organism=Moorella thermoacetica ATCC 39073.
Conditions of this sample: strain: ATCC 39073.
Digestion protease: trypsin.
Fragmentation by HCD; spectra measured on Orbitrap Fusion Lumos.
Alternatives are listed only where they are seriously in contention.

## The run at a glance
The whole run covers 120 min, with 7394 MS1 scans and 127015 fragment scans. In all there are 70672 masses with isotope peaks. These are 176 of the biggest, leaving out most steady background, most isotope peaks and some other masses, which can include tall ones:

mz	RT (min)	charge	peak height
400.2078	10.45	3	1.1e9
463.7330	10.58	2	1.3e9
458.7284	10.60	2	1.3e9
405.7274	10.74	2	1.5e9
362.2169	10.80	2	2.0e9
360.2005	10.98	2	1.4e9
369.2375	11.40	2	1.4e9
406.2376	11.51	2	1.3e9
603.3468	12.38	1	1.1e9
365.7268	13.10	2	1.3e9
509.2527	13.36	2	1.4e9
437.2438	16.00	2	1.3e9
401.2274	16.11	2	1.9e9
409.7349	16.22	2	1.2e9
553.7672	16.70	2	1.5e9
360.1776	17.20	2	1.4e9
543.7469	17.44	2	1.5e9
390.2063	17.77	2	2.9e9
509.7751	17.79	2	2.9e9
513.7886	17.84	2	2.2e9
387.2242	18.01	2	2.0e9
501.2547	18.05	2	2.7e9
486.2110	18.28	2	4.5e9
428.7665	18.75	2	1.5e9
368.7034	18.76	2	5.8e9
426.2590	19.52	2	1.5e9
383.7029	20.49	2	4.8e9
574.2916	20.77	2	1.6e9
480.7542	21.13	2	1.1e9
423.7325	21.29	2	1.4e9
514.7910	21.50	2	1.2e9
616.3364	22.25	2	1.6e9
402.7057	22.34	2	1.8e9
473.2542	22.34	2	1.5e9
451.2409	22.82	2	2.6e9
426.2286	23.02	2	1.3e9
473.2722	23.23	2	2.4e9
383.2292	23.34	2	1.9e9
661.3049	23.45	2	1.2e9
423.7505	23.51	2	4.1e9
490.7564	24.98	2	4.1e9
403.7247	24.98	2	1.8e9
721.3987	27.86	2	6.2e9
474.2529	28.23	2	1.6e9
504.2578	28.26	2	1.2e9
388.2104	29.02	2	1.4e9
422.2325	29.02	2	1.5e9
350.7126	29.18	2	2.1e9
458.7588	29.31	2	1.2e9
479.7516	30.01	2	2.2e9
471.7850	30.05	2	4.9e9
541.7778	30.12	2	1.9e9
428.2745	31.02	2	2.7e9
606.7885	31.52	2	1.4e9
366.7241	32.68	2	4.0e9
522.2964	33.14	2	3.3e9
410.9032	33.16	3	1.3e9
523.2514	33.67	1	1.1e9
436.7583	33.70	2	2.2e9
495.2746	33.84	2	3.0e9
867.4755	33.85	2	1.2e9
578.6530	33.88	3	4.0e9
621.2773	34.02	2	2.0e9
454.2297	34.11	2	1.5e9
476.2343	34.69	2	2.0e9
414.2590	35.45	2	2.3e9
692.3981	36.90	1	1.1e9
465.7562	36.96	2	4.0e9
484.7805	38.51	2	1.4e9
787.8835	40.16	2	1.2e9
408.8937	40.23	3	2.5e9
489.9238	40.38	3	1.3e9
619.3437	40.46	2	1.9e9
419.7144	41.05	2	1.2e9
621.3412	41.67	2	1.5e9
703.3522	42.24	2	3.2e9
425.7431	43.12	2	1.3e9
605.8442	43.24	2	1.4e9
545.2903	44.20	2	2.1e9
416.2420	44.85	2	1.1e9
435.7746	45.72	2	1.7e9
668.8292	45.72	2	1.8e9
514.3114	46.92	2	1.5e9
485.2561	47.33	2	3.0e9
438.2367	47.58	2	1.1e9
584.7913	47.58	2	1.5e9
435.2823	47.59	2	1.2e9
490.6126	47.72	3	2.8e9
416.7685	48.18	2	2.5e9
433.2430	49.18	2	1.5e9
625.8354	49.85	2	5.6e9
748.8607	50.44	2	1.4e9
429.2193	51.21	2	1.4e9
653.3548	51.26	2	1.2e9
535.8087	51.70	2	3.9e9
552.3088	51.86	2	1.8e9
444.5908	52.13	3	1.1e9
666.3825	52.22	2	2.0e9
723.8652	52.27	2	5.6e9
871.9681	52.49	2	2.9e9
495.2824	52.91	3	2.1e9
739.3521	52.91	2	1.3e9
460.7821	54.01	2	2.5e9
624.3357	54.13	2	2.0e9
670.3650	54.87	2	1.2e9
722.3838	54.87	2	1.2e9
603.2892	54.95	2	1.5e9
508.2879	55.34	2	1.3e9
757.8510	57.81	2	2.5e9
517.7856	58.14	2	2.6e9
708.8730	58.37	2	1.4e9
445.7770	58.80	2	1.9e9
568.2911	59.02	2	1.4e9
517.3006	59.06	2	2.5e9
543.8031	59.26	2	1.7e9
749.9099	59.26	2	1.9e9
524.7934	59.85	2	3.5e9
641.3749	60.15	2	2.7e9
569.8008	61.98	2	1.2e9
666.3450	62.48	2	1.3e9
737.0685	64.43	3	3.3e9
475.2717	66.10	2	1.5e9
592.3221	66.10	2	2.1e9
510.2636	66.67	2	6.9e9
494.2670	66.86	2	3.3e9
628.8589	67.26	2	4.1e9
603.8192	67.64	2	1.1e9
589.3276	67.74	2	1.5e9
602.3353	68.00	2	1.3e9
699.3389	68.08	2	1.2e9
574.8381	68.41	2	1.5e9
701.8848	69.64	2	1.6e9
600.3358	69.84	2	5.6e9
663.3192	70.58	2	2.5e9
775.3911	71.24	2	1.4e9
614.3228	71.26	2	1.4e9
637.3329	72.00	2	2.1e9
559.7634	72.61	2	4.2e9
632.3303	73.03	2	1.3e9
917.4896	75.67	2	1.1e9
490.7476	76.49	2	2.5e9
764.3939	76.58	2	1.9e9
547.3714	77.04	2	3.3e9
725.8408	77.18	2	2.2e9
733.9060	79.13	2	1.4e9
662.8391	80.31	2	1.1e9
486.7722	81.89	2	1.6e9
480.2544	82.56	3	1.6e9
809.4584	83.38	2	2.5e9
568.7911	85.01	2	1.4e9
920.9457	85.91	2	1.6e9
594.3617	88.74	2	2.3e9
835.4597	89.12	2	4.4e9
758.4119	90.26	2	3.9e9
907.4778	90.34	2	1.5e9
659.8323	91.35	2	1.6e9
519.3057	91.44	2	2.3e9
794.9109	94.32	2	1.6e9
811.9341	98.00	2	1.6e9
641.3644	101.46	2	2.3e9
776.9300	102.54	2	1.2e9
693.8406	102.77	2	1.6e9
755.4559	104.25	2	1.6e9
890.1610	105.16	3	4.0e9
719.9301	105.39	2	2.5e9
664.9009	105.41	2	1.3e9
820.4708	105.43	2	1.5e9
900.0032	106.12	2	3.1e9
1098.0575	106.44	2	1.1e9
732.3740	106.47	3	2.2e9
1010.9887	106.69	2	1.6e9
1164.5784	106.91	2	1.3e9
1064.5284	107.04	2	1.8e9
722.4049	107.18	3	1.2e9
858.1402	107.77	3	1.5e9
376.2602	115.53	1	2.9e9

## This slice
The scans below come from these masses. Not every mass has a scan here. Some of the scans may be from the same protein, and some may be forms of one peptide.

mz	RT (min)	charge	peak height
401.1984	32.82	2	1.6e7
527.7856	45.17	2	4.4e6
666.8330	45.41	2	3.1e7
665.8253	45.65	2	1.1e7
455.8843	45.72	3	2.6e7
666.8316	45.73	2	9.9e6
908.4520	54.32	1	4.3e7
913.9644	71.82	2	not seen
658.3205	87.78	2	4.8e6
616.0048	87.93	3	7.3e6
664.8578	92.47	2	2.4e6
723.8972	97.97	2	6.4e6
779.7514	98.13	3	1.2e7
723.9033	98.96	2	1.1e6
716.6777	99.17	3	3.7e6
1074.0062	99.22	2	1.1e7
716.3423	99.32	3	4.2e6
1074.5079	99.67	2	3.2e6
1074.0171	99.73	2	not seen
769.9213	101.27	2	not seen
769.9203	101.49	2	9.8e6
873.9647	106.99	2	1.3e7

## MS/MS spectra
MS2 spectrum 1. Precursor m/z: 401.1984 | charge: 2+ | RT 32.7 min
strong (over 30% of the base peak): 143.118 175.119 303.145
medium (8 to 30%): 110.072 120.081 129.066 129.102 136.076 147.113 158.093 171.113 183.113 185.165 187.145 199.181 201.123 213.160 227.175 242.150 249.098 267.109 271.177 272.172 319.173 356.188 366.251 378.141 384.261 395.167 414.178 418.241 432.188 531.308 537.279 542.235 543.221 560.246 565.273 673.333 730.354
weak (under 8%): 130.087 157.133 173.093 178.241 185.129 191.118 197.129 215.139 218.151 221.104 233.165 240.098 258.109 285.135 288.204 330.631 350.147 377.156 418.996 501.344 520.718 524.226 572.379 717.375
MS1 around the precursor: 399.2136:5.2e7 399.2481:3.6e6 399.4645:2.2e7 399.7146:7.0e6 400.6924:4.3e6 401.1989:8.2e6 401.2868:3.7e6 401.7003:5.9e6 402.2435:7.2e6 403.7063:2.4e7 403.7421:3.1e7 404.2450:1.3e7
Proposed peptides: {"AGLQEHF": "99%"}
Protein: Peptidase M24 (Moth_1813, Q2RHH6)
Peak identities: [(303.145, "y2"), (432.188, "y3"), (560.246, "y4"), (673.333, "y5"), (730.354, "y6"), (129.066, "b2"), (242.150, "b3"), (285.135, "y2-H2O"), (414.178, "y3-H2O"), (542.235, "y4-H2O"), (543.221, "y4-NH3"), (377.156, "internal QEH-H2O"), (395.167, "internal QEH"), (110.072, "immonium H"), (120.081, "immonium F")]

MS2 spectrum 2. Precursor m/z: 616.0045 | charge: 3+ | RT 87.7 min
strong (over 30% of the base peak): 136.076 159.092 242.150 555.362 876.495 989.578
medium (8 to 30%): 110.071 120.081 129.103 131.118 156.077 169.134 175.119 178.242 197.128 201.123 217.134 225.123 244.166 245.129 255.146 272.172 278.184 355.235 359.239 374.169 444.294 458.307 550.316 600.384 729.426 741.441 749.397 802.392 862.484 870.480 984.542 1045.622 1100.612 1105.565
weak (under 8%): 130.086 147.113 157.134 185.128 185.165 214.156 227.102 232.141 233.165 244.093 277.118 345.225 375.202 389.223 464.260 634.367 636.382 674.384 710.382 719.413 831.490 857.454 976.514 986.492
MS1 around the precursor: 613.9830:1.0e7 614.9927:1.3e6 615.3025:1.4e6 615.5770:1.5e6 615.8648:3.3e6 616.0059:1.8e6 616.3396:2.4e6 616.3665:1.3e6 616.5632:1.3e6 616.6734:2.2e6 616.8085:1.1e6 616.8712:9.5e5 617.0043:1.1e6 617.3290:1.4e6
Proposed peptides: {"IGHGVGLDLNEWPVIAR": "99%"}
Protein: Peptidase M24 (Moth_1813, Q2RHH6)
Peak identities: [(175.119, "y1"), (359.239, "y3"), (458.307, "y4"), (555.362, "y5"), (278.184, "y5 2+"), (741.441, "y6"), (870.480, "y7"), (984.542, "y8"), (464.260, "b5"), (634.367, "b7"), (749.397, "b8"), (375.202, "b8 2+"), (862.484, "b9"), (976.514, "b10"), (1105.565, "b11"), (110.071, "immonium H"), (159.092, "immonium W")]

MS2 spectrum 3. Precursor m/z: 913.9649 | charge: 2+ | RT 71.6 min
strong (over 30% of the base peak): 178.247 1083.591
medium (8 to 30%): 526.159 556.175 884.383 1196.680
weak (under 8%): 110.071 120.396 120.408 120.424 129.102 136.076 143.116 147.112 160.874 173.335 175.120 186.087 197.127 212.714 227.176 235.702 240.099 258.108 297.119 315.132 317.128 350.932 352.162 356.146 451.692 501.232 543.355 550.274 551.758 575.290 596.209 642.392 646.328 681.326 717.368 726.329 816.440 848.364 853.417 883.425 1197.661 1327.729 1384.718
Proposed peptides: {"GQEQGMIPGLVAAGANSAR": "99%"}
Protein: Peptidase M24 (Moth_1813, Q2RHH6)
Peak identities: [(175.120, "y1"), (575.290, "y6"), (646.328, "y7"), (717.368, "y8"), (816.440, "y9"), (1083.591, "y12"), (1196.680, "y13"), (1327.729, "y14"), (1384.718, "y15"), (186.087, "b2"), (315.132, "b3"), (297.119, "b3-H2O"), (726.329, "b7-H2O"), (240.099, "internal QE-H2O"), (258.108, "internal QE"), (317.128, "internal QGM")]

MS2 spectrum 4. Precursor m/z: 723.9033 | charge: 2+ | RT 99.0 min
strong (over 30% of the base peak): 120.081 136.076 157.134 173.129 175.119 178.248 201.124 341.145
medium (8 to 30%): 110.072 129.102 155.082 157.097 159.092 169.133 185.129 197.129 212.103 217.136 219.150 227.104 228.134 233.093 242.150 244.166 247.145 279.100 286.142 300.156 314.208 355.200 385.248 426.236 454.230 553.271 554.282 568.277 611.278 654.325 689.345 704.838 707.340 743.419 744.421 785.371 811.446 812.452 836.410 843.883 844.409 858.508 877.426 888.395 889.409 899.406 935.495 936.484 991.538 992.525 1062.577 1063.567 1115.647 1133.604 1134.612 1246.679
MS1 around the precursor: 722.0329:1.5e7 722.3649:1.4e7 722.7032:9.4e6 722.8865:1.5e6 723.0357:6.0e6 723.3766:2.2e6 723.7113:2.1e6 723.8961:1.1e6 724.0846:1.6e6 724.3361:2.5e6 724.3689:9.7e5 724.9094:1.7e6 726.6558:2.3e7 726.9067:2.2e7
Proposed peptides: {"TVLAAGMVFALEPK": "90%"}
Protein: Peptidase M24 (Moth_1813, Q2RHH6)
Peak identities: [(244.166, "y2"), (991.538, "y9"), (1062.577, "y10"), (1133.604, "y11"), (1246.679, "y12"), (201.124, "b2"), (314.208, "b3"), (385.248, "b4"), (743.419, "b8"), (129.102, "y1-H2O"), (355.200, "y3-H2O"), (173.129, "a2"), (120.081, "immonium F"), (1134.612, "y11 isotope")]

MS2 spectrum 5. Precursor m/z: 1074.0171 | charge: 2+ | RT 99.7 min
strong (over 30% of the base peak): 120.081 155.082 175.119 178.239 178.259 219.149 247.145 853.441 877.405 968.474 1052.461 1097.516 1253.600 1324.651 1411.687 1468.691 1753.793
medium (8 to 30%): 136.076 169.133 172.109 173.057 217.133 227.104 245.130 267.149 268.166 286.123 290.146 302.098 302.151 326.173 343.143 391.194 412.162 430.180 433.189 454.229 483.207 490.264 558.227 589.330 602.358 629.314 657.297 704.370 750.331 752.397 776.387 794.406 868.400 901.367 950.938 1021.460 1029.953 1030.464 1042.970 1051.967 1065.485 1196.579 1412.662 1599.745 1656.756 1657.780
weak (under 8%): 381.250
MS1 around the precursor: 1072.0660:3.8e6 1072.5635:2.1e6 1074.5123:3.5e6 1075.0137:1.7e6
Proposed peptides: {"FVFPGMGSAGVEDTYVVTDR": "90%"}
Protein: Peptidase M24 (Moth_1813, Q2RHH6)
Peak identities: [(175.119, "y1"), (290.146, "y2"), (391.194, "y3"), (490.264, "y4"), (589.330, "y5"), (752.397, "y6"), (853.441, "y7"), (968.474, "y8"), (1097.516, "y9"), (1196.579, "y10"), (1253.600, "y11"), (1324.651, "y12"), (1411.687, "y13"), (1468.691, "y14"), (1599.745, "y15"), (1656.756, "y16"), (1753.793, "y17"), (877.405, "y17 2+"), (950.938, "y18 2+"), (247.145, "b2"), (1657.780, "b16"), (868.400, "y17-H2O 2+"), (219.149, "a2"), (1065.485, "p-NH3 2+"), (155.082, "internal PG"), (217.133, "internal FP-CO"), (245.130, "internal FP"), (286.123, "internal PGM"), (302.151, "internal FPG"), (343.143, "internal PGMG"), (433.189, "internal FPGM"), (120.081, "immonium F"), (136.076, "immonium Y")]

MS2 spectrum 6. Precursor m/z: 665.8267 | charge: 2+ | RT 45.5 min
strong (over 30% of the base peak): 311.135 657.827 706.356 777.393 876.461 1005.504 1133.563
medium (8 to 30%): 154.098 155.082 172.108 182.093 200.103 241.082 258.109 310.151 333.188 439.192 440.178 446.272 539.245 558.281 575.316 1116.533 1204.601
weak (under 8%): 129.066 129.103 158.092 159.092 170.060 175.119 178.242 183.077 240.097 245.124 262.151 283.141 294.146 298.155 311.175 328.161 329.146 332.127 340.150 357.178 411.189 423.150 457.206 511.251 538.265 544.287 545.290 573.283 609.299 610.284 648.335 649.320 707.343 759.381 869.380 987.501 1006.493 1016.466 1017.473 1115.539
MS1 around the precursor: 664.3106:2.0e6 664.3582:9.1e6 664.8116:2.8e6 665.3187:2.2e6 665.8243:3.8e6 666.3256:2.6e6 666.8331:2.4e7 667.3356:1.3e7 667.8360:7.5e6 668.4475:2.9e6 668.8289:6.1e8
Proposed peptides: {"QAQEVAM[+15.9949]E[-18.0106]IASR": "80%", "something else": "20%"}
Protein: Peptidase M24 (Moth_1813, Q2RHH6), if the peptide is right
Peak identities: [(175.119, "y1"), (262.151, "y2"), (333.188, "y3"), (446.272, "y4"), (200.103, "b2"), (328.161, "b3"), (457.206, "b4"), (158.092, "y1-NH3"), (245.124, "y2-NH3"), (182.093, "b2-H2O"), (183.077, "b2-NH3"), (310.151, "b3-H2O"), (311.135, "b3-NH3"), (439.192, "b4-H2O"), (440.178, "b4-NH3"), (538.265, "b5-H2O"), (539.245, "b5-NH3"), (609.299, "b6-H2O"), (610.284, "b6-NH3"), (1005.504, "b10-CH4SO"), (172.108, "a2"), (329.146, "internal AQE"), (357.178, "internal QEV")]

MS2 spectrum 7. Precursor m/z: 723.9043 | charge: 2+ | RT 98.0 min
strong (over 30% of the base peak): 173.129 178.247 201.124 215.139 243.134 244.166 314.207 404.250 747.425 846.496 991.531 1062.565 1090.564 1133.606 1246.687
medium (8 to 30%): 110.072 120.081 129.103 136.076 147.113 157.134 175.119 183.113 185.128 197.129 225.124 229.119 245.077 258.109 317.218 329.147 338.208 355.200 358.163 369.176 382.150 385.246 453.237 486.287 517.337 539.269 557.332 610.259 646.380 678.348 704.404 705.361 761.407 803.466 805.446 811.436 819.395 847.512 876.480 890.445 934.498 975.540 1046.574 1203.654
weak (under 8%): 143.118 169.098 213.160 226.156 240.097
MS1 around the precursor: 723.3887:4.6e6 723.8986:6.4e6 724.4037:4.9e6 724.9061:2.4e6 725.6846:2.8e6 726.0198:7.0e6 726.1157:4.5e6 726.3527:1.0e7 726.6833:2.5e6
The same precursor as scan 4. Recurring here: scan 4's b2, b3, b4, y2, y9, y10, y11 and y12.
Proposed peptides: {"TVLAAGMVFALEPK": "99%"}
Protein: Peptidase M24 (Moth_1813, Q2RHH6)
Peak identities: [(147.113, "y1"), (244.166, "y2"), (486.287, "y4"), (557.332, "y5"), (704.404, "y6"), (803.466, "y7"), (934.498, "y8"), (991.531, "y9"), (1062.565, "y10"), (1133.606, "y11"), (1246.687, "y12"), (201.124, "b2"), (314.207, "b3"), (385.246, "b4"), (1203.654, "b12"), (129.103, "y1-H2O"), (226.156, "y2-H2O"), (355.200, "y3-H2O"), (183.113, "b2-H2O"), (173.129, "a2"), (157.134, "internal LA-CO"), (185.128, "internal LA"), (213.160, "internal VL"), (120.081, "immonium F")]
Likely also present: ELLDEVTEISGLK, 2+, precursor 723.39. Ions: b2 243.134, y3 317.218, y4 404.250, y5 517.337, y6 646.380, y7 747.425, y8 846.496, y9 975.540, y10 1090.564

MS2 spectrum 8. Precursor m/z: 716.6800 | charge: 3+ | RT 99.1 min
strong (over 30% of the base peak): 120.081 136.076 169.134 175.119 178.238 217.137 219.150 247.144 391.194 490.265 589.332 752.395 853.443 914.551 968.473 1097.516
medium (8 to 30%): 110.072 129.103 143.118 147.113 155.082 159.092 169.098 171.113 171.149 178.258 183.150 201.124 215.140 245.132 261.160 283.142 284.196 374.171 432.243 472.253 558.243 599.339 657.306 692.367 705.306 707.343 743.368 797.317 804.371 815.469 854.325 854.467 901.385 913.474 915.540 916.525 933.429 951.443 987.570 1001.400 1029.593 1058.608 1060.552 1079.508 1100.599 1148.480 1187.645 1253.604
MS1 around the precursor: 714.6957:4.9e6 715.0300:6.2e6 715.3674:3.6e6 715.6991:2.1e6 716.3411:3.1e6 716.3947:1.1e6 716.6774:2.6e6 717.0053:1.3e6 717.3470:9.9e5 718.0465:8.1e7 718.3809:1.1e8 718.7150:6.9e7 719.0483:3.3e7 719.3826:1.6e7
Proposed peptides: {"FVFPGMGSAGVEDTYVVTDR picked at isotope +1": "99%"}
Protein: Peptidase M24 (Moth_1813, Q2RHH6)
Peak identities: [(175.119, "y1"), (391.194, "y3"), (490.265, "y4"), (589.332, "y5"), (752.395, "y6"), (853.443, "y7"), (968.473, "y8"), (1097.516, "y9"), (1253.604, "y11"), (247.144, "b2"), (951.443, "b10"), (374.171, "y3-NH3"), (472.253, "y4-H2O"), (1079.508, "y9-H2O"), (933.429, "b10-H2O"), (219.150, "a2"), (155.082, "internal PG"), (201.124, "internal VT"), (120.081, "immonium F"), (136.076, "immonium Y")]

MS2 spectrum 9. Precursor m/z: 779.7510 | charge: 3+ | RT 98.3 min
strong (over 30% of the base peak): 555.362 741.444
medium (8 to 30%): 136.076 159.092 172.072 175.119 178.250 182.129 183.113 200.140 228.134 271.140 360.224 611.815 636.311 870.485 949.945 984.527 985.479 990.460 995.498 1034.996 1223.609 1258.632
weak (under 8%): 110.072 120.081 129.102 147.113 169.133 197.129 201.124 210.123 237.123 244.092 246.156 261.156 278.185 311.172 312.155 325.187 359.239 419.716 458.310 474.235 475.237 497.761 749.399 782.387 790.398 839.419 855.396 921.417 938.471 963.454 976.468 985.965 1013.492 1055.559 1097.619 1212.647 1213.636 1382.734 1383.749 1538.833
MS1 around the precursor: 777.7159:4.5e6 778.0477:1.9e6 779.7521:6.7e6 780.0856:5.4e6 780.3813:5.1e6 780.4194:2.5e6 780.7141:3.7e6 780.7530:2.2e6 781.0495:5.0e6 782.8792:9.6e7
Against scan 2, this peptide measures about 491.24 Da heavier. Recurring here: scan 2's y1, y3, y4, y5, y5 2+, y6, y7 and y8.
Proposed peptides: {"QVTYIGHGVGLDLNEWPVIAR": "99%"}
Protein: Peptidase M24 (Moth_1813, Q2RHH6)
Peak identities: [(175.119, "y1"), (246.156, "y2"), (359.239, "y3"), (458.310, "y4"), (555.362, "y5"), (278.185, "y5 2+"), (741.444, "y6"), (870.485, "y7"), (984.527, "y8"), (1097.619, "y9"), (1212.647, "y10"), (1382.734, "y12"), (1538.833, "y14"), (1055.559, "y19 2+"), (228.134, "b2"), (210.123, "b2-H2O"), (311.172, "b3-H2O"), (312.155, "b3-NH3"), (474.235, "b4-H2O"), (782.387, "b7-NH3"), (839.419, "b8-NH3"), (419.716, "b8-H2O 2+"), (938.471, "b9-NH3"), (995.498, "b10-NH3"), (497.761, "b10-H2O 2+"), (1223.609, "b12-NH3"), (611.815, "b12-H2O 2+"), (790.398, "b15-NH3 2+"), (200.140, "a2"), (169.133, "internal PV-CO"), (183.113, "internal VT-H2O"), (197.129, "internal PV"), (201.124, "internal VT"), (244.092, "internal NE"), (110.072, "immonium H"), (136.076, "immonium Y"), (159.092, "immonium W"), (1383.749, "y12 isotope")]

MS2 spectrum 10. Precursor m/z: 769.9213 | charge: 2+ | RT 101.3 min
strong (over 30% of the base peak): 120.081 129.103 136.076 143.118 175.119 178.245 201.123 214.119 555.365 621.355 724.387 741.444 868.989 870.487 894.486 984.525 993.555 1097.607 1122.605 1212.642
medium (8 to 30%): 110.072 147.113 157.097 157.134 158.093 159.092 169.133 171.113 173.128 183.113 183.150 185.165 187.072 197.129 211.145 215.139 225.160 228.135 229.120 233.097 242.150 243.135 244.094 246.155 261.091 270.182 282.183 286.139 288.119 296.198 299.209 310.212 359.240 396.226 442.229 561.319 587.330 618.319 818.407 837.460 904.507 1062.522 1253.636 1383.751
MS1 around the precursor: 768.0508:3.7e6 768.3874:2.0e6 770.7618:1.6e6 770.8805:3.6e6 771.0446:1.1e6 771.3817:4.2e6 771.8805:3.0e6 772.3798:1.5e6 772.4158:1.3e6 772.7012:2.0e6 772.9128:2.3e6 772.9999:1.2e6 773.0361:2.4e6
Relative to scan 2, this peptide measures about 307.16 Da lighter. The peaks in common include scan 2's y1, y3, y5, y6, y7 and y8. Shifted by that mass: that scan's b5 to 157.097 (b2 here), b8 to 442.229 (b5 here).
Proposed peptides: {"GVGLDLNEWPVIAR": "99%"}
Protein: Peptidase M24 (Moth_1813, Q2RHH6)
Peak identities: [(175.119, "y1"), (246.155, "y2"), (359.240, "y3"), (555.365, "y5"), (741.444, "y6"), (870.487, "y7"), (984.525, "y8"), (1097.607, "y9"), (1212.642, "y10"), (157.097, "b2"), (214.119, "b3"), (442.229, "b5"), (158.093, "y1-NH3"), (129.103, "a2"), (270.182, "internal VGL"), (286.139, "internal GLD"), (310.212, "internal PVI"), (159.092, "immonium W")]

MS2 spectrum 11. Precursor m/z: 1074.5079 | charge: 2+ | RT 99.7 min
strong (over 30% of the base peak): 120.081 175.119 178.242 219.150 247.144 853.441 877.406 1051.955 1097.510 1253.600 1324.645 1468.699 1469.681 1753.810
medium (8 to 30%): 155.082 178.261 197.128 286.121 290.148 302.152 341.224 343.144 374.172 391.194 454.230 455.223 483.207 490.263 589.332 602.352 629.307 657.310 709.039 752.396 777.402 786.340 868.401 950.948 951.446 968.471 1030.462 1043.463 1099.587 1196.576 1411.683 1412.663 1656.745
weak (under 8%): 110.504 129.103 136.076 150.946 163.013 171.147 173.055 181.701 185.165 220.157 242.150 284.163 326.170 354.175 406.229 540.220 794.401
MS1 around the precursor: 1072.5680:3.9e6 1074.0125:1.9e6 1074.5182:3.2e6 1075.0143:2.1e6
Proposed peptides: {"FVFPGMGSAGVEDTYVVTDR picked at isotope +1": "99%"}
Protein: Peptidase M24 (Moth_1813, Q2RHH6)
Peak identities: [(175.119, "y1"), (290.148, "y2"), (391.194, "y3"), (490.263, "y4"), (589.332, "y5"), (752.396, "y6"), (853.441, "y7"), (968.471, "y8"), (1097.510, "y9"), (1196.576, "y10"), (1253.600, "y11"), (1324.645, "y12"), (1411.683, "y13"), (1468.699, "y14"), (1656.745, "y16"), (1753.810, "y17"), (877.406, "y17 2+"), (950.948, "y18 2+"), (247.144, "b2"), (951.446, "b10"), (374.172, "y3-NH3"), (868.401, "y17-H2O 2+"), (219.150, "a2"), (155.082, "internal PG"), (286.121, "internal PGM"), (302.152, "internal FPG"), (343.144, "internal PGMG"), (120.081, "immonium F"), (136.076, "immonium Y")]

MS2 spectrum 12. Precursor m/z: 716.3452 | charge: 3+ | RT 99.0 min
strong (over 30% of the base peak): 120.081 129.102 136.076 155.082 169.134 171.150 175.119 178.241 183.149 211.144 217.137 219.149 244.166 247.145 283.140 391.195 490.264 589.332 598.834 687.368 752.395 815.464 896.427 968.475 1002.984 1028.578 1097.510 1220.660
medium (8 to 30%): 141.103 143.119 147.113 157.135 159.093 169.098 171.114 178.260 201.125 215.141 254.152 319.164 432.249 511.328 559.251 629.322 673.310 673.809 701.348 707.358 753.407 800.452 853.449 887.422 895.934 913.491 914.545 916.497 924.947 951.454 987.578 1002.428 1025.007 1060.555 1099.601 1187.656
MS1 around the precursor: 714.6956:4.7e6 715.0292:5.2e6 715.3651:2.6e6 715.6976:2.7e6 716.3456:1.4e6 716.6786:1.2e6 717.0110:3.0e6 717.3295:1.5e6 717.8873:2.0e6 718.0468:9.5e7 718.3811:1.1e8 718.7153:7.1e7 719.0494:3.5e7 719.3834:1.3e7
The same neutral mass as scan 5, at another charge. The peaks in common include that scan's y1, y3, y4, y5, y6, y7, y8 and y9.
Proposed peptides: {"FVFPGMGSAGVEDTYVVTDR": "99%"}
Protein: Peptidase M24 (Moth_1813, Q2RHH6)
Peak identities: [(175.119, "y1"), (391.195, "y3"), (490.264, "y4"), (589.332, "y5"), (752.395, "y6"), (853.449, "y7"), (968.475, "y8"), (1097.510, "y9"), (247.145, "b2"), (219.149, "a2"), (120.081, "immonium F"), (136.076, "immonium Y")]

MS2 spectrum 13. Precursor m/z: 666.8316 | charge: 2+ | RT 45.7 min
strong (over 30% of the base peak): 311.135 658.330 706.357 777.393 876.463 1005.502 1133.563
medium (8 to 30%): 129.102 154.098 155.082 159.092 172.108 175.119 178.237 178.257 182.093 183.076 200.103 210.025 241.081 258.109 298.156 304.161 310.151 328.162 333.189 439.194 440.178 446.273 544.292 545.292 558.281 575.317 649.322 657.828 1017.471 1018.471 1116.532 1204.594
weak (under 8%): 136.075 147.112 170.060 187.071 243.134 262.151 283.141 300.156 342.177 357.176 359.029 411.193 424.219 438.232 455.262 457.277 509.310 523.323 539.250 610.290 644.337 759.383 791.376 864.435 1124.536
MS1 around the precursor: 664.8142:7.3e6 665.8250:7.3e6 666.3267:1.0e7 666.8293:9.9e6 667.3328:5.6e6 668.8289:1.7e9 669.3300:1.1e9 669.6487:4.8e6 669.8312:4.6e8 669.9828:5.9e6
Proposed peptides: {"QAQEVAMEIASR": "99%"}
Protein: Peptidase M24 (Moth_1813, Q2RHH6)
Peak identities: [(175.119, "y1"), (262.151, "y2"), (333.189, "y3"), (446.273, "y4"), (575.317, "y5"), (706.357, "y6"), (777.393, "y7"), (876.463, "y8"), (1005.502, "y9"), (1133.563, "y10"), (1204.594, "y11"), (200.103, "b2"), (328.162, "b3"), (759.383, "y7-H2O"), (1116.532, "y10-NH3"), (182.093, "b2-H2O"), (183.076, "b2-NH3"), (310.151, "b3-H2O"), (311.135, "b3-NH3"), (439.194, "b4-H2O"), (440.178, "b4-NH3"), (539.250, "b5-NH3"), (610.290, "b6-NH3"), (172.108, "a2"), (657.828, "p-H2O 2+"), (243.134, "internal EI"), (258.109, "internal QE"), (300.156, "internal EVA"), (357.176, "internal QEV"), (658.330, "p-H2O 2+ isotope")]

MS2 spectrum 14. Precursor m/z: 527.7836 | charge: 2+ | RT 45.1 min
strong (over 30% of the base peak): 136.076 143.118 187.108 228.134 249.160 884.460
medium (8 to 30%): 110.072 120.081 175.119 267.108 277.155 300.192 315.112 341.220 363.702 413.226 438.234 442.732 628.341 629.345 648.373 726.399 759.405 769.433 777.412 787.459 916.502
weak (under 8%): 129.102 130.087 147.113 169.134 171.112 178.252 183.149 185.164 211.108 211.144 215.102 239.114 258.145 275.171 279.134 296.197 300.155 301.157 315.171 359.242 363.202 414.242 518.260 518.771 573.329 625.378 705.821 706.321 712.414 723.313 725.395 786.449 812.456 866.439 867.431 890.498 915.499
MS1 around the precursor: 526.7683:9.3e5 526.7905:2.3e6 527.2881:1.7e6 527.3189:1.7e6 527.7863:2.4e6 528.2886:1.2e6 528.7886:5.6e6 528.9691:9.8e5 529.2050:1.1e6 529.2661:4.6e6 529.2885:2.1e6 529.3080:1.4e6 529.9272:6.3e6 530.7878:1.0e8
Proposed peptides: {"YLEPLYQK picked at isotope +1": "99%"}
Protein: Transcriptional regulator, CdaR family (Moth_2101, Q2RGP6)
Peak identities: [(147.113, "y1"), (275.171, "y2"), (438.234, "y3"), (648.373, "y5"), (777.412, "y6"), (890.498, "y7"), (277.155, "b2"), (129.102, "y1-H2O"), (130.087, "y1-NH3"), (258.145, "y2-NH3"), (759.405, "y6-H2O"), (249.160, "a2"), (518.771, "p-NH3 2+"), (136.076, "immonium Y")]

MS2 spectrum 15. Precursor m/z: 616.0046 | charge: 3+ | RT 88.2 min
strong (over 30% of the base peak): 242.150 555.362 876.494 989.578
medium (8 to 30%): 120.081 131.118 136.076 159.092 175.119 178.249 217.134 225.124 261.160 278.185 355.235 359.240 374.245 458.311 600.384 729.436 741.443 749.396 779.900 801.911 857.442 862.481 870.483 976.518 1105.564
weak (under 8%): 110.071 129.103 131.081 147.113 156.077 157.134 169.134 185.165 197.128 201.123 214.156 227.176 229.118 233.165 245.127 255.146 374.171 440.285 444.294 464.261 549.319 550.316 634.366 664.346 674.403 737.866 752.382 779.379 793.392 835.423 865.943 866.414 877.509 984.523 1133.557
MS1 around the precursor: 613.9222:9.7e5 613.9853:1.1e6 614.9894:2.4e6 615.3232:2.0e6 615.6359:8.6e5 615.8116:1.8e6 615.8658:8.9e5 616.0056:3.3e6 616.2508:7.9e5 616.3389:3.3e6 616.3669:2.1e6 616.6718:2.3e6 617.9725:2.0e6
The same precursor as scan 2. The peaks in common include that scan's y1, y3, y4, y5, y5 2+, y6, y7 and y8.
Proposed peptides: {"IGHGVGLDLNEWPVIAR": "99%"}
Protein: Peptidase M24 (Moth_1813, Q2RHH6)
Peak identities: [(175.119, "y1"), (359.240, "y3"), (458.311, "y4"), (555.362, "y5"), (278.185, "y5 2+"), (741.443, "y6"), (870.483, "y7"), (984.523, "y8"), (464.261, "b5"), (634.366, "b7"), (749.396, "b8"), (862.481, "b9"), (976.518, "b10"), (1105.564, "b11"), (110.071, "immonium H"), (159.092, "immonium W")]

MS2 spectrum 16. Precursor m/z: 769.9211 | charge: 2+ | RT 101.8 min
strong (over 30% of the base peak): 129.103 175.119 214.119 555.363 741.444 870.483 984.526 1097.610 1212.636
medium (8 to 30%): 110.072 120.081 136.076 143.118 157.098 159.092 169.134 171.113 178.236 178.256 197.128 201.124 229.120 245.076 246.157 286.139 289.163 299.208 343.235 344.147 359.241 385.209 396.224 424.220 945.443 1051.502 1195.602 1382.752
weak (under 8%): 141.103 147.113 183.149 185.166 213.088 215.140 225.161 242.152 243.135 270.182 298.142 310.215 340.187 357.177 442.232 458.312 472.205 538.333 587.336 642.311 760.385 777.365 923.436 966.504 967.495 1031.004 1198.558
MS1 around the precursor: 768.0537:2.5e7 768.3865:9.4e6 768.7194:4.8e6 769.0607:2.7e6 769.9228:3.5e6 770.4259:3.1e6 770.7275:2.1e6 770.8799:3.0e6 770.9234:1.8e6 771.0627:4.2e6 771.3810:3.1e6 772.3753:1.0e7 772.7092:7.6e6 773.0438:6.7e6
The same precursor as scan 10 and at about the same time. The peaks in common include scan 10's y2, y3, y5, y6, y7, y8, y9 and y10.
Proposed peptides: {"GVGLDLNEWPVIAR": "99%"}
Protein: Peptidase M24 (Moth_1813, Q2RHH6)
Peak identities: [(175.119, "y1"), (246.157, "y2"), (359.241, "y3"), (458.312, "y4"), (555.363, "y5"), (741.444, "y6"), (870.483, "y7"), (984.526, "y8"), (1097.610, "y9"), (1212.636, "y10"), (1382.752, "y12"), (157.098, "b2"), (214.119, "b3"), (442.232, "b5"), (538.333, "y5-NH3"), (966.504, "y8-H2O"), (967.495, "y8-NH3"), (1195.602, "y10-NH3"), (424.220, "b5-H2O"), (129.103, "a2"), (143.118, "internal GL-CO"), (169.134, "internal PV-CO"), (171.113, "internal GL"), (197.128, "internal PV"), (201.124, "internal LD-CO"), (229.120, "internal LD"), (270.182, "internal VGL"), (286.139, "internal GLD"), (310.215, "internal PVI"), (357.177, "internal LNE"), (385.209, "internal VGLD"), (472.205, "internal DLNE"), (159.092, "immonium W")]

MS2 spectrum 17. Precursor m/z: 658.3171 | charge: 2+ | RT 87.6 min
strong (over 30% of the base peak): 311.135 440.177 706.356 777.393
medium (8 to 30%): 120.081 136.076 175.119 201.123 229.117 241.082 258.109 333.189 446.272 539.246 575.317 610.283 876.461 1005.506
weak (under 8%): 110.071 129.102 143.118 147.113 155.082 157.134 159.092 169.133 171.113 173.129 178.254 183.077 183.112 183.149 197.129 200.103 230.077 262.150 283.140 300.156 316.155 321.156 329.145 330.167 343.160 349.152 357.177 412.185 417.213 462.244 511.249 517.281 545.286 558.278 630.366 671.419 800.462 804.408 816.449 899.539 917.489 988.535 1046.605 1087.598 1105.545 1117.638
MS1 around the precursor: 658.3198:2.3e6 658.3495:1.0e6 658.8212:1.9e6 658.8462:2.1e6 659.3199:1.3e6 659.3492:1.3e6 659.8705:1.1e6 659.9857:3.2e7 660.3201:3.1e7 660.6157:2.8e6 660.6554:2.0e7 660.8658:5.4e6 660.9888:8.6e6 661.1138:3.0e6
Compared with scan 13, the neutral mass is about 17.03 Da lighter. Recurring here: that scan's y2, y3, y4, y5, y6, y7, y8 and y9. Shifted by that mass: that scan's b2 to 183.077, b3 to 311.135.
Proposed peptides: {"[-17.0265]-QAQEVAMEIASR": "99%"}
Protein: Peptidase M24 (Moth_1813, Q2RHH6)
Peak identities: [(175.119, "y1"), (262.150, "y2"), (333.189, "y3"), (446.272, "y4"), (575.317, "y5"), (706.356, "y6"), (777.393, "y7"), (876.461, "y8"), (1005.506, "y9"), (183.077, "b2"), (311.135, "b3"), (440.177, "b4"), (539.246, "b5"), (610.283, "b6"), (155.082, "a2"), (283.140, "a3"), (412.185, "a4"), (511.249, "a5"), (143.118, "internal VA-CO"), (171.113, "internal VA"), (200.103, "internal AQ"), (201.123, "internal EV-CO"), (229.117, "internal EV"), (258.109, "internal QE"), (300.156, "internal EVA"), (329.145, "internal AQE"), (357.177, "internal QEV")]

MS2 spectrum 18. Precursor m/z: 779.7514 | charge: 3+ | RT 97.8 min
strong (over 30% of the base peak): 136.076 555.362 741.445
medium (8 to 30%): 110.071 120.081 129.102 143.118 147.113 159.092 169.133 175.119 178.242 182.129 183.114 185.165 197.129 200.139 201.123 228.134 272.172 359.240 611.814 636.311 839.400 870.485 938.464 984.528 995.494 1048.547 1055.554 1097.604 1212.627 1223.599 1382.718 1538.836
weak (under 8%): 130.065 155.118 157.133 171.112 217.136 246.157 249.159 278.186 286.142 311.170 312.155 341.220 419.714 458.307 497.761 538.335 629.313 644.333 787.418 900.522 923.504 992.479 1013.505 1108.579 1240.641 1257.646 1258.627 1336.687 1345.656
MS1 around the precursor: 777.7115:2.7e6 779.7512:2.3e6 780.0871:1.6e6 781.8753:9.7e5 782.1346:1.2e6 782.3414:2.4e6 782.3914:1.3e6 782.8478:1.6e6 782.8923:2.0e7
The same precursor as scan 9. The peaks in common include that scan's y5 2+, y6, y7, y8, y9, y10, y14 and y19 2+.
Proposed peptides: {"QVTYIGHGVGLDLNEWPVIAR": "99%"}
Protein: Peptidase M24 (Moth_1813, Q2RHH6)
Peak identities: [(175.119, "y1"), (246.157, "y2"), (359.240, "y3"), (458.307, "y4"), (555.362, "y5"), (278.186, "y5 2+"), (741.445, "y6"), (870.485, "y7"), (984.528, "y8"), (1097.604, "y9"), (1212.627, "y10"), (1538.836, "y14"), (923.504, "y17 2+"), (1055.554, "y19 2+"), (228.134, "b2"), (1240.641, "b12"), (538.335, "y5-NH3"), (311.170, "b3-H2O"), (312.155, "b3-NH3"), (644.333, "b6-H2O"), (839.400, "b8-NH3"), (419.714, "b8-H2O 2+"), (938.464, "b9-NH3"), (995.494, "b10-NH3"), (497.761, "b10-H2O 2+"), (1108.579, "b11-NH3"), (1223.599, "b12-NH3"), (611.814, "b12-H2O 2+"), (1336.687, "b13-NH3"), (200.139, "a2"), (143.118, "internal IG-CO"), (169.133, "internal PV-CO"), (171.112, "internal IG"), (183.114, "internal VT-H2O"), (197.129, "internal PV"), (201.123, "internal VT"), (286.142, "internal GLD"), (110.071, "immonium H"), (136.076, "immonium Y"), (159.092, "immonium W")]

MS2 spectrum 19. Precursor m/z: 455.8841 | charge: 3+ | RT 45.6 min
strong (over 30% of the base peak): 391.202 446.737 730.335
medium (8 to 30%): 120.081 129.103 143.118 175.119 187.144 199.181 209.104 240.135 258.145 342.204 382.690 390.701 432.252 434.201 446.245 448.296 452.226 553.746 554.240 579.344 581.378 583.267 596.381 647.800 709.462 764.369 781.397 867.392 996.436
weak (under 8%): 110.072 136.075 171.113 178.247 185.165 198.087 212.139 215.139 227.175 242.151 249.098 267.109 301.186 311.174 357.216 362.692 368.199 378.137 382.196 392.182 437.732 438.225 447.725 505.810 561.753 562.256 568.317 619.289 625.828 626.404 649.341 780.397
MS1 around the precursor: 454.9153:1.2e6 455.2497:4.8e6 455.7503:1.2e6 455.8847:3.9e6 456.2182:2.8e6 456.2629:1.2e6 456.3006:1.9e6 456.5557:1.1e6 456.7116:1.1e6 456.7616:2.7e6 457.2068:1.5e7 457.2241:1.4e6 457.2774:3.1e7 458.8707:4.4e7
Against scan 1, the neutral mass is about 564.25 Da heavier. Shared peaks include scan 1's b3. Moved by the same mass: scan 1's y2 to 867.392 (y7 here), y3 to 996.436 (y8 here).
Proposed peptides: {"AGLQEHFMGYGR": "99%"}
Protein: Peptidase M24 (Moth_1813, Q2RHH6)
Peak identities: [(175.119, "y1"), (452.226, "y4"), (583.267, "y5"), (730.335, "y6"), (867.392, "y7"), (434.201, "y7 2+"), (996.436, "y8"), (619.289, "y10 2+"), (647.800, "y11 2+"), (242.151, "b3"), (553.746, "y9-H2O 2+"), (554.240, "y9-NH3 2+"), (110.072, "immonium H"), (120.081, "immonium F"), (136.075, "immonium Y")]

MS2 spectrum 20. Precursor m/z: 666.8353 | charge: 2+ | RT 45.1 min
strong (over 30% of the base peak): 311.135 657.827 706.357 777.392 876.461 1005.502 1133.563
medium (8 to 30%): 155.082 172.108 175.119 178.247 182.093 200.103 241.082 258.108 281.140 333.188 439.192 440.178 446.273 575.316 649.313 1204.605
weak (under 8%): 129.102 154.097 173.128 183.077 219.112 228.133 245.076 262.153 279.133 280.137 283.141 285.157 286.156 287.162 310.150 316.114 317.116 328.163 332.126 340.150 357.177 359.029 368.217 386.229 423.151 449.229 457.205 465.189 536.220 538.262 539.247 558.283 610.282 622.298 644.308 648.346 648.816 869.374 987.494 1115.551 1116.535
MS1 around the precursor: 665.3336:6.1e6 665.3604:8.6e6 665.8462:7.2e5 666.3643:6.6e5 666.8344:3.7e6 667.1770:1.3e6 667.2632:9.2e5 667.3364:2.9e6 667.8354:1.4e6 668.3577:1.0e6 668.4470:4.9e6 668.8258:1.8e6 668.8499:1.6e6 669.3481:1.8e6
The same precursor as scan 13. The peaks in common include scan 13's y4, y5, y6, y7, y8, y9, y10 and y11.
Proposed peptides: {"QAQEVAMEIASR": "99%"}
Protein: Peptidase M24 (Moth_1813, Q2RHH6)
Peak identities: [(175.119, "y1"), (262.153, "y2"), (333.188, "y3"), (446.273, "y4"), (575.316, "y5"), (706.357, "y6"), (777.392, "y7"), (876.461, "y8"), (1005.502, "y9"), (1133.563, "y10"), (1204.605, "y11"), (200.103, "b2"), (328.163, "b3"), (457.205, "b4"), (558.283, "y5-NH3"), (987.494, "y9-H2O"), (1115.551, "y10-H2O"), (1116.535, "y10-NH3"), (182.093, "b2-H2O"), (183.077, "b2-NH3"), (310.150, "b3-H2O"), (311.135, "b3-NH3"), (439.192, "b4-H2O"), (440.178, "b4-NH3"), (538.262, "b5-H2O"), (539.247, "b5-NH3"), (610.282, "b6-NH3"), (172.108, "a2"), (657.827, "p-H2O 2+"), (258.108, "internal QE"), (332.126, "internal AME"), (357.177, "internal QEV")]

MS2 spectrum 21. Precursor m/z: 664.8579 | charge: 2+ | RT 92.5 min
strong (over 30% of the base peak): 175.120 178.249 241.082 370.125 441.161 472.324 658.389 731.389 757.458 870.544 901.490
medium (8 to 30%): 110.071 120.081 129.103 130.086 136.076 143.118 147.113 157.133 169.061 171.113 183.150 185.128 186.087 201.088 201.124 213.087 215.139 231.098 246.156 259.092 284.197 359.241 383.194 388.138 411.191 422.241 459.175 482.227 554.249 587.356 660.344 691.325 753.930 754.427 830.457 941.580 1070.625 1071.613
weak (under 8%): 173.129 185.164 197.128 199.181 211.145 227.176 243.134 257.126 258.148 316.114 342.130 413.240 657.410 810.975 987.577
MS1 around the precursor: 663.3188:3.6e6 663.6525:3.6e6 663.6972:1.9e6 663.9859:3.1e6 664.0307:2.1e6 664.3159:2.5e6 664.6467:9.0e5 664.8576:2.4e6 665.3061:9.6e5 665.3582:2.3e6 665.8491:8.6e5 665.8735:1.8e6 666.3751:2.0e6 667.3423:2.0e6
Proposed peptides: {"EEEALVADLLAR": "99%"}
Protein: Transcriptional regulator, CdaR family (Moth_2101, Q2RGP6)
Peak identities: [(175.120, "y1"), (246.156, "y2"), (359.241, "y3"), (472.324, "y4"), (587.356, "y5"), (658.389, "y6"), (757.458, "y7"), (870.544, "y8"), (941.580, "y9"), (1070.625, "y10"), (259.092, "b2"), (388.138, "b3"), (459.175, "b4"), (241.082, "b2-H2O"), (370.125, "b3-H2O"), (441.161, "b4-H2O"), (554.249, "b5-H2O"), (231.098, "a2"), (143.118, "internal VA-CO"), (157.133, "internal AL-CO"), (171.113, "internal VA"), (185.128, "internal AL"), (199.181, "internal LL-CO"), (201.088, "internal EA"), (227.176, "internal LL"), (284.197, "internal ALV"), (413.240, "internal EALV")]
Likely also present: EEGIAVAWLDAR, 2+, precursor 665.34. Ions: b3 316.114, y5 660.344, y6 731.389, y7 830.457, y8 901.490

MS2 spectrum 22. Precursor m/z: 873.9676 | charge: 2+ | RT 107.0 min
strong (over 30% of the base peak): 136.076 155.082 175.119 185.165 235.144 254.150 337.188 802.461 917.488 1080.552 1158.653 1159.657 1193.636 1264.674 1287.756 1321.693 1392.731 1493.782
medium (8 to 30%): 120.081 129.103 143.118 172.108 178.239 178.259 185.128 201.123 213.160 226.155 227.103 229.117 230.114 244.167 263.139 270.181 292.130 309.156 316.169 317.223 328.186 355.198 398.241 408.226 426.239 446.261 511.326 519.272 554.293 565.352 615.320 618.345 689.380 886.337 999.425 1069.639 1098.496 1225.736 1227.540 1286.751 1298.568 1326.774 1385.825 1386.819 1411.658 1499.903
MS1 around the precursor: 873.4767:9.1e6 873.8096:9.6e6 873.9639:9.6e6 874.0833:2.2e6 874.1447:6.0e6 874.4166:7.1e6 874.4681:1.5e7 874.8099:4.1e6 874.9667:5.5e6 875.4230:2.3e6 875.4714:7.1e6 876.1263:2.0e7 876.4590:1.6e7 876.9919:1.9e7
Proposed peptides: {"PGVTAGALYDLAVAMAAR": "99%"}
Protein: Peptidase M24 (Moth_1813, Q2RHH6)
Peak identities: [(175.119, "y1"), (519.272, "y5"), (618.345, "y6"), (689.380, "y7"), (802.461, "y8"), (917.488, "y9"), (1080.552, "y10"), (1193.636, "y11"), (1264.674, "y12"), (1321.693, "y13"), (1392.731, "y14"), (1493.782, "y15"), (155.082, "b2"), (254.150, "b3"), (355.198, "b4"), (426.239, "b5"), (554.293, "b7"), (337.188, "b4-H2O"), (408.226, "b5-H2O"), (226.155, "a3"), (398.241, "a5"), (185.128, "internal AL"), (201.123, "internal VT"), (229.117, "internal DL"), (230.114, "internal TAG"), (136.076, "immonium Y")]

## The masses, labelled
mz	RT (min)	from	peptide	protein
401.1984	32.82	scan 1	AGLQEHF	Peptidase M24 (Q2RHH6)
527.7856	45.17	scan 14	YLEPLYQK picked at isotope +1	Transcriptional regulator, CdaR family (Q2RGP6)
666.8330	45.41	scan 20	QAQEVAMEIASR	Peptidase M24 (Q2RHH6)
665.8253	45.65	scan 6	QAQEVAM[+15.9949]E[-18.0106]IASR (uncertain)	Peptidase M24 (Q2RHH6), if the peptide is right
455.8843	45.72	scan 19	AGLQEHFMGYGR	Peptidase M24 (Q2RHH6)
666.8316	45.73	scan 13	QAQEVAMEIASR	Peptidase M24 (Q2RHH6)
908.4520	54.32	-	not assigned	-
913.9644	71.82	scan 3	GQEQGMIPGLVAAGANSAR	Peptidase M24 (Q2RHH6)
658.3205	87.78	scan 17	[-17.0265]-QAQEVAMEIASR	Peptidase M24 (Q2RHH6)
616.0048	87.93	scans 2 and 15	IGHGVGLDLNEWPVIAR	Peptidase M24 (Q2RHH6)
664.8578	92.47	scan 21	EEEALVADLLAR	Transcriptional regulator, CdaR family (Q2RGP6)
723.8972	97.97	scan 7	TVLAAGMVFALEPK	Peptidase M24 (Q2RHH6)
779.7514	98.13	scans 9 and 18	QVTYIGHGVGLDLNEWPVIAR	Peptidase M24 (Q2RHH6)
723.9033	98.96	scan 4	TVLAAGMVFALEPK	Peptidase M24 (Q2RHH6)
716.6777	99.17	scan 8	FVFPGMGSAGVEDTYVVTDR picked at isotope +1	Peptidase M24 (Q2RHH6)
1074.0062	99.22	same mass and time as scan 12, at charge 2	FVFPGMGSAGVEDTYVVTDR	Peptidase M24 (Q2RHH6)
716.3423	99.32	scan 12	FVFPGMGSAGVEDTYVVTDR	Peptidase M24 (Q2RHH6)
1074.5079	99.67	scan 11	FVFPGMGSAGVEDTYVVTDR picked at isotope +1	Peptidase M24 (Q2RHH6)
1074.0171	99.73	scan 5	FVFPGMGSAGVEDTYVVTDR	Peptidase M24 (Q2RHH6)
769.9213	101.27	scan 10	GVGLDLNEWPVIAR	Peptidase M24 (Q2RHH6)
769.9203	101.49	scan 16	GVGLDLNEWPVIAR	Peptidase M24 (Q2RHH6)
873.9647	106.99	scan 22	PGVTAGALYDLAVAMAAR	Peptidase M24 (Q2RHH6)

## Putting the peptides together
- Scans 1, 2, 3, 4, 5, 7, 8, 9, 10, 11, 12, 13, 15, 16, 17, 18, 19, 20 and 22: 10 peptides of Peptidase M24 (Moth_1813, Q2RHH6). These scans cover residues 193-211, 273-284, 291-341 and 345-378 of its 385 residues. Scan 6 may belong here too.
- Scans 14 and 21: 2 peptides of Transcriptional regulator, CdaR family (Moth_2101, Q2RGP6). These scans cover residues 115-126 and 306-313 of its 393 residues.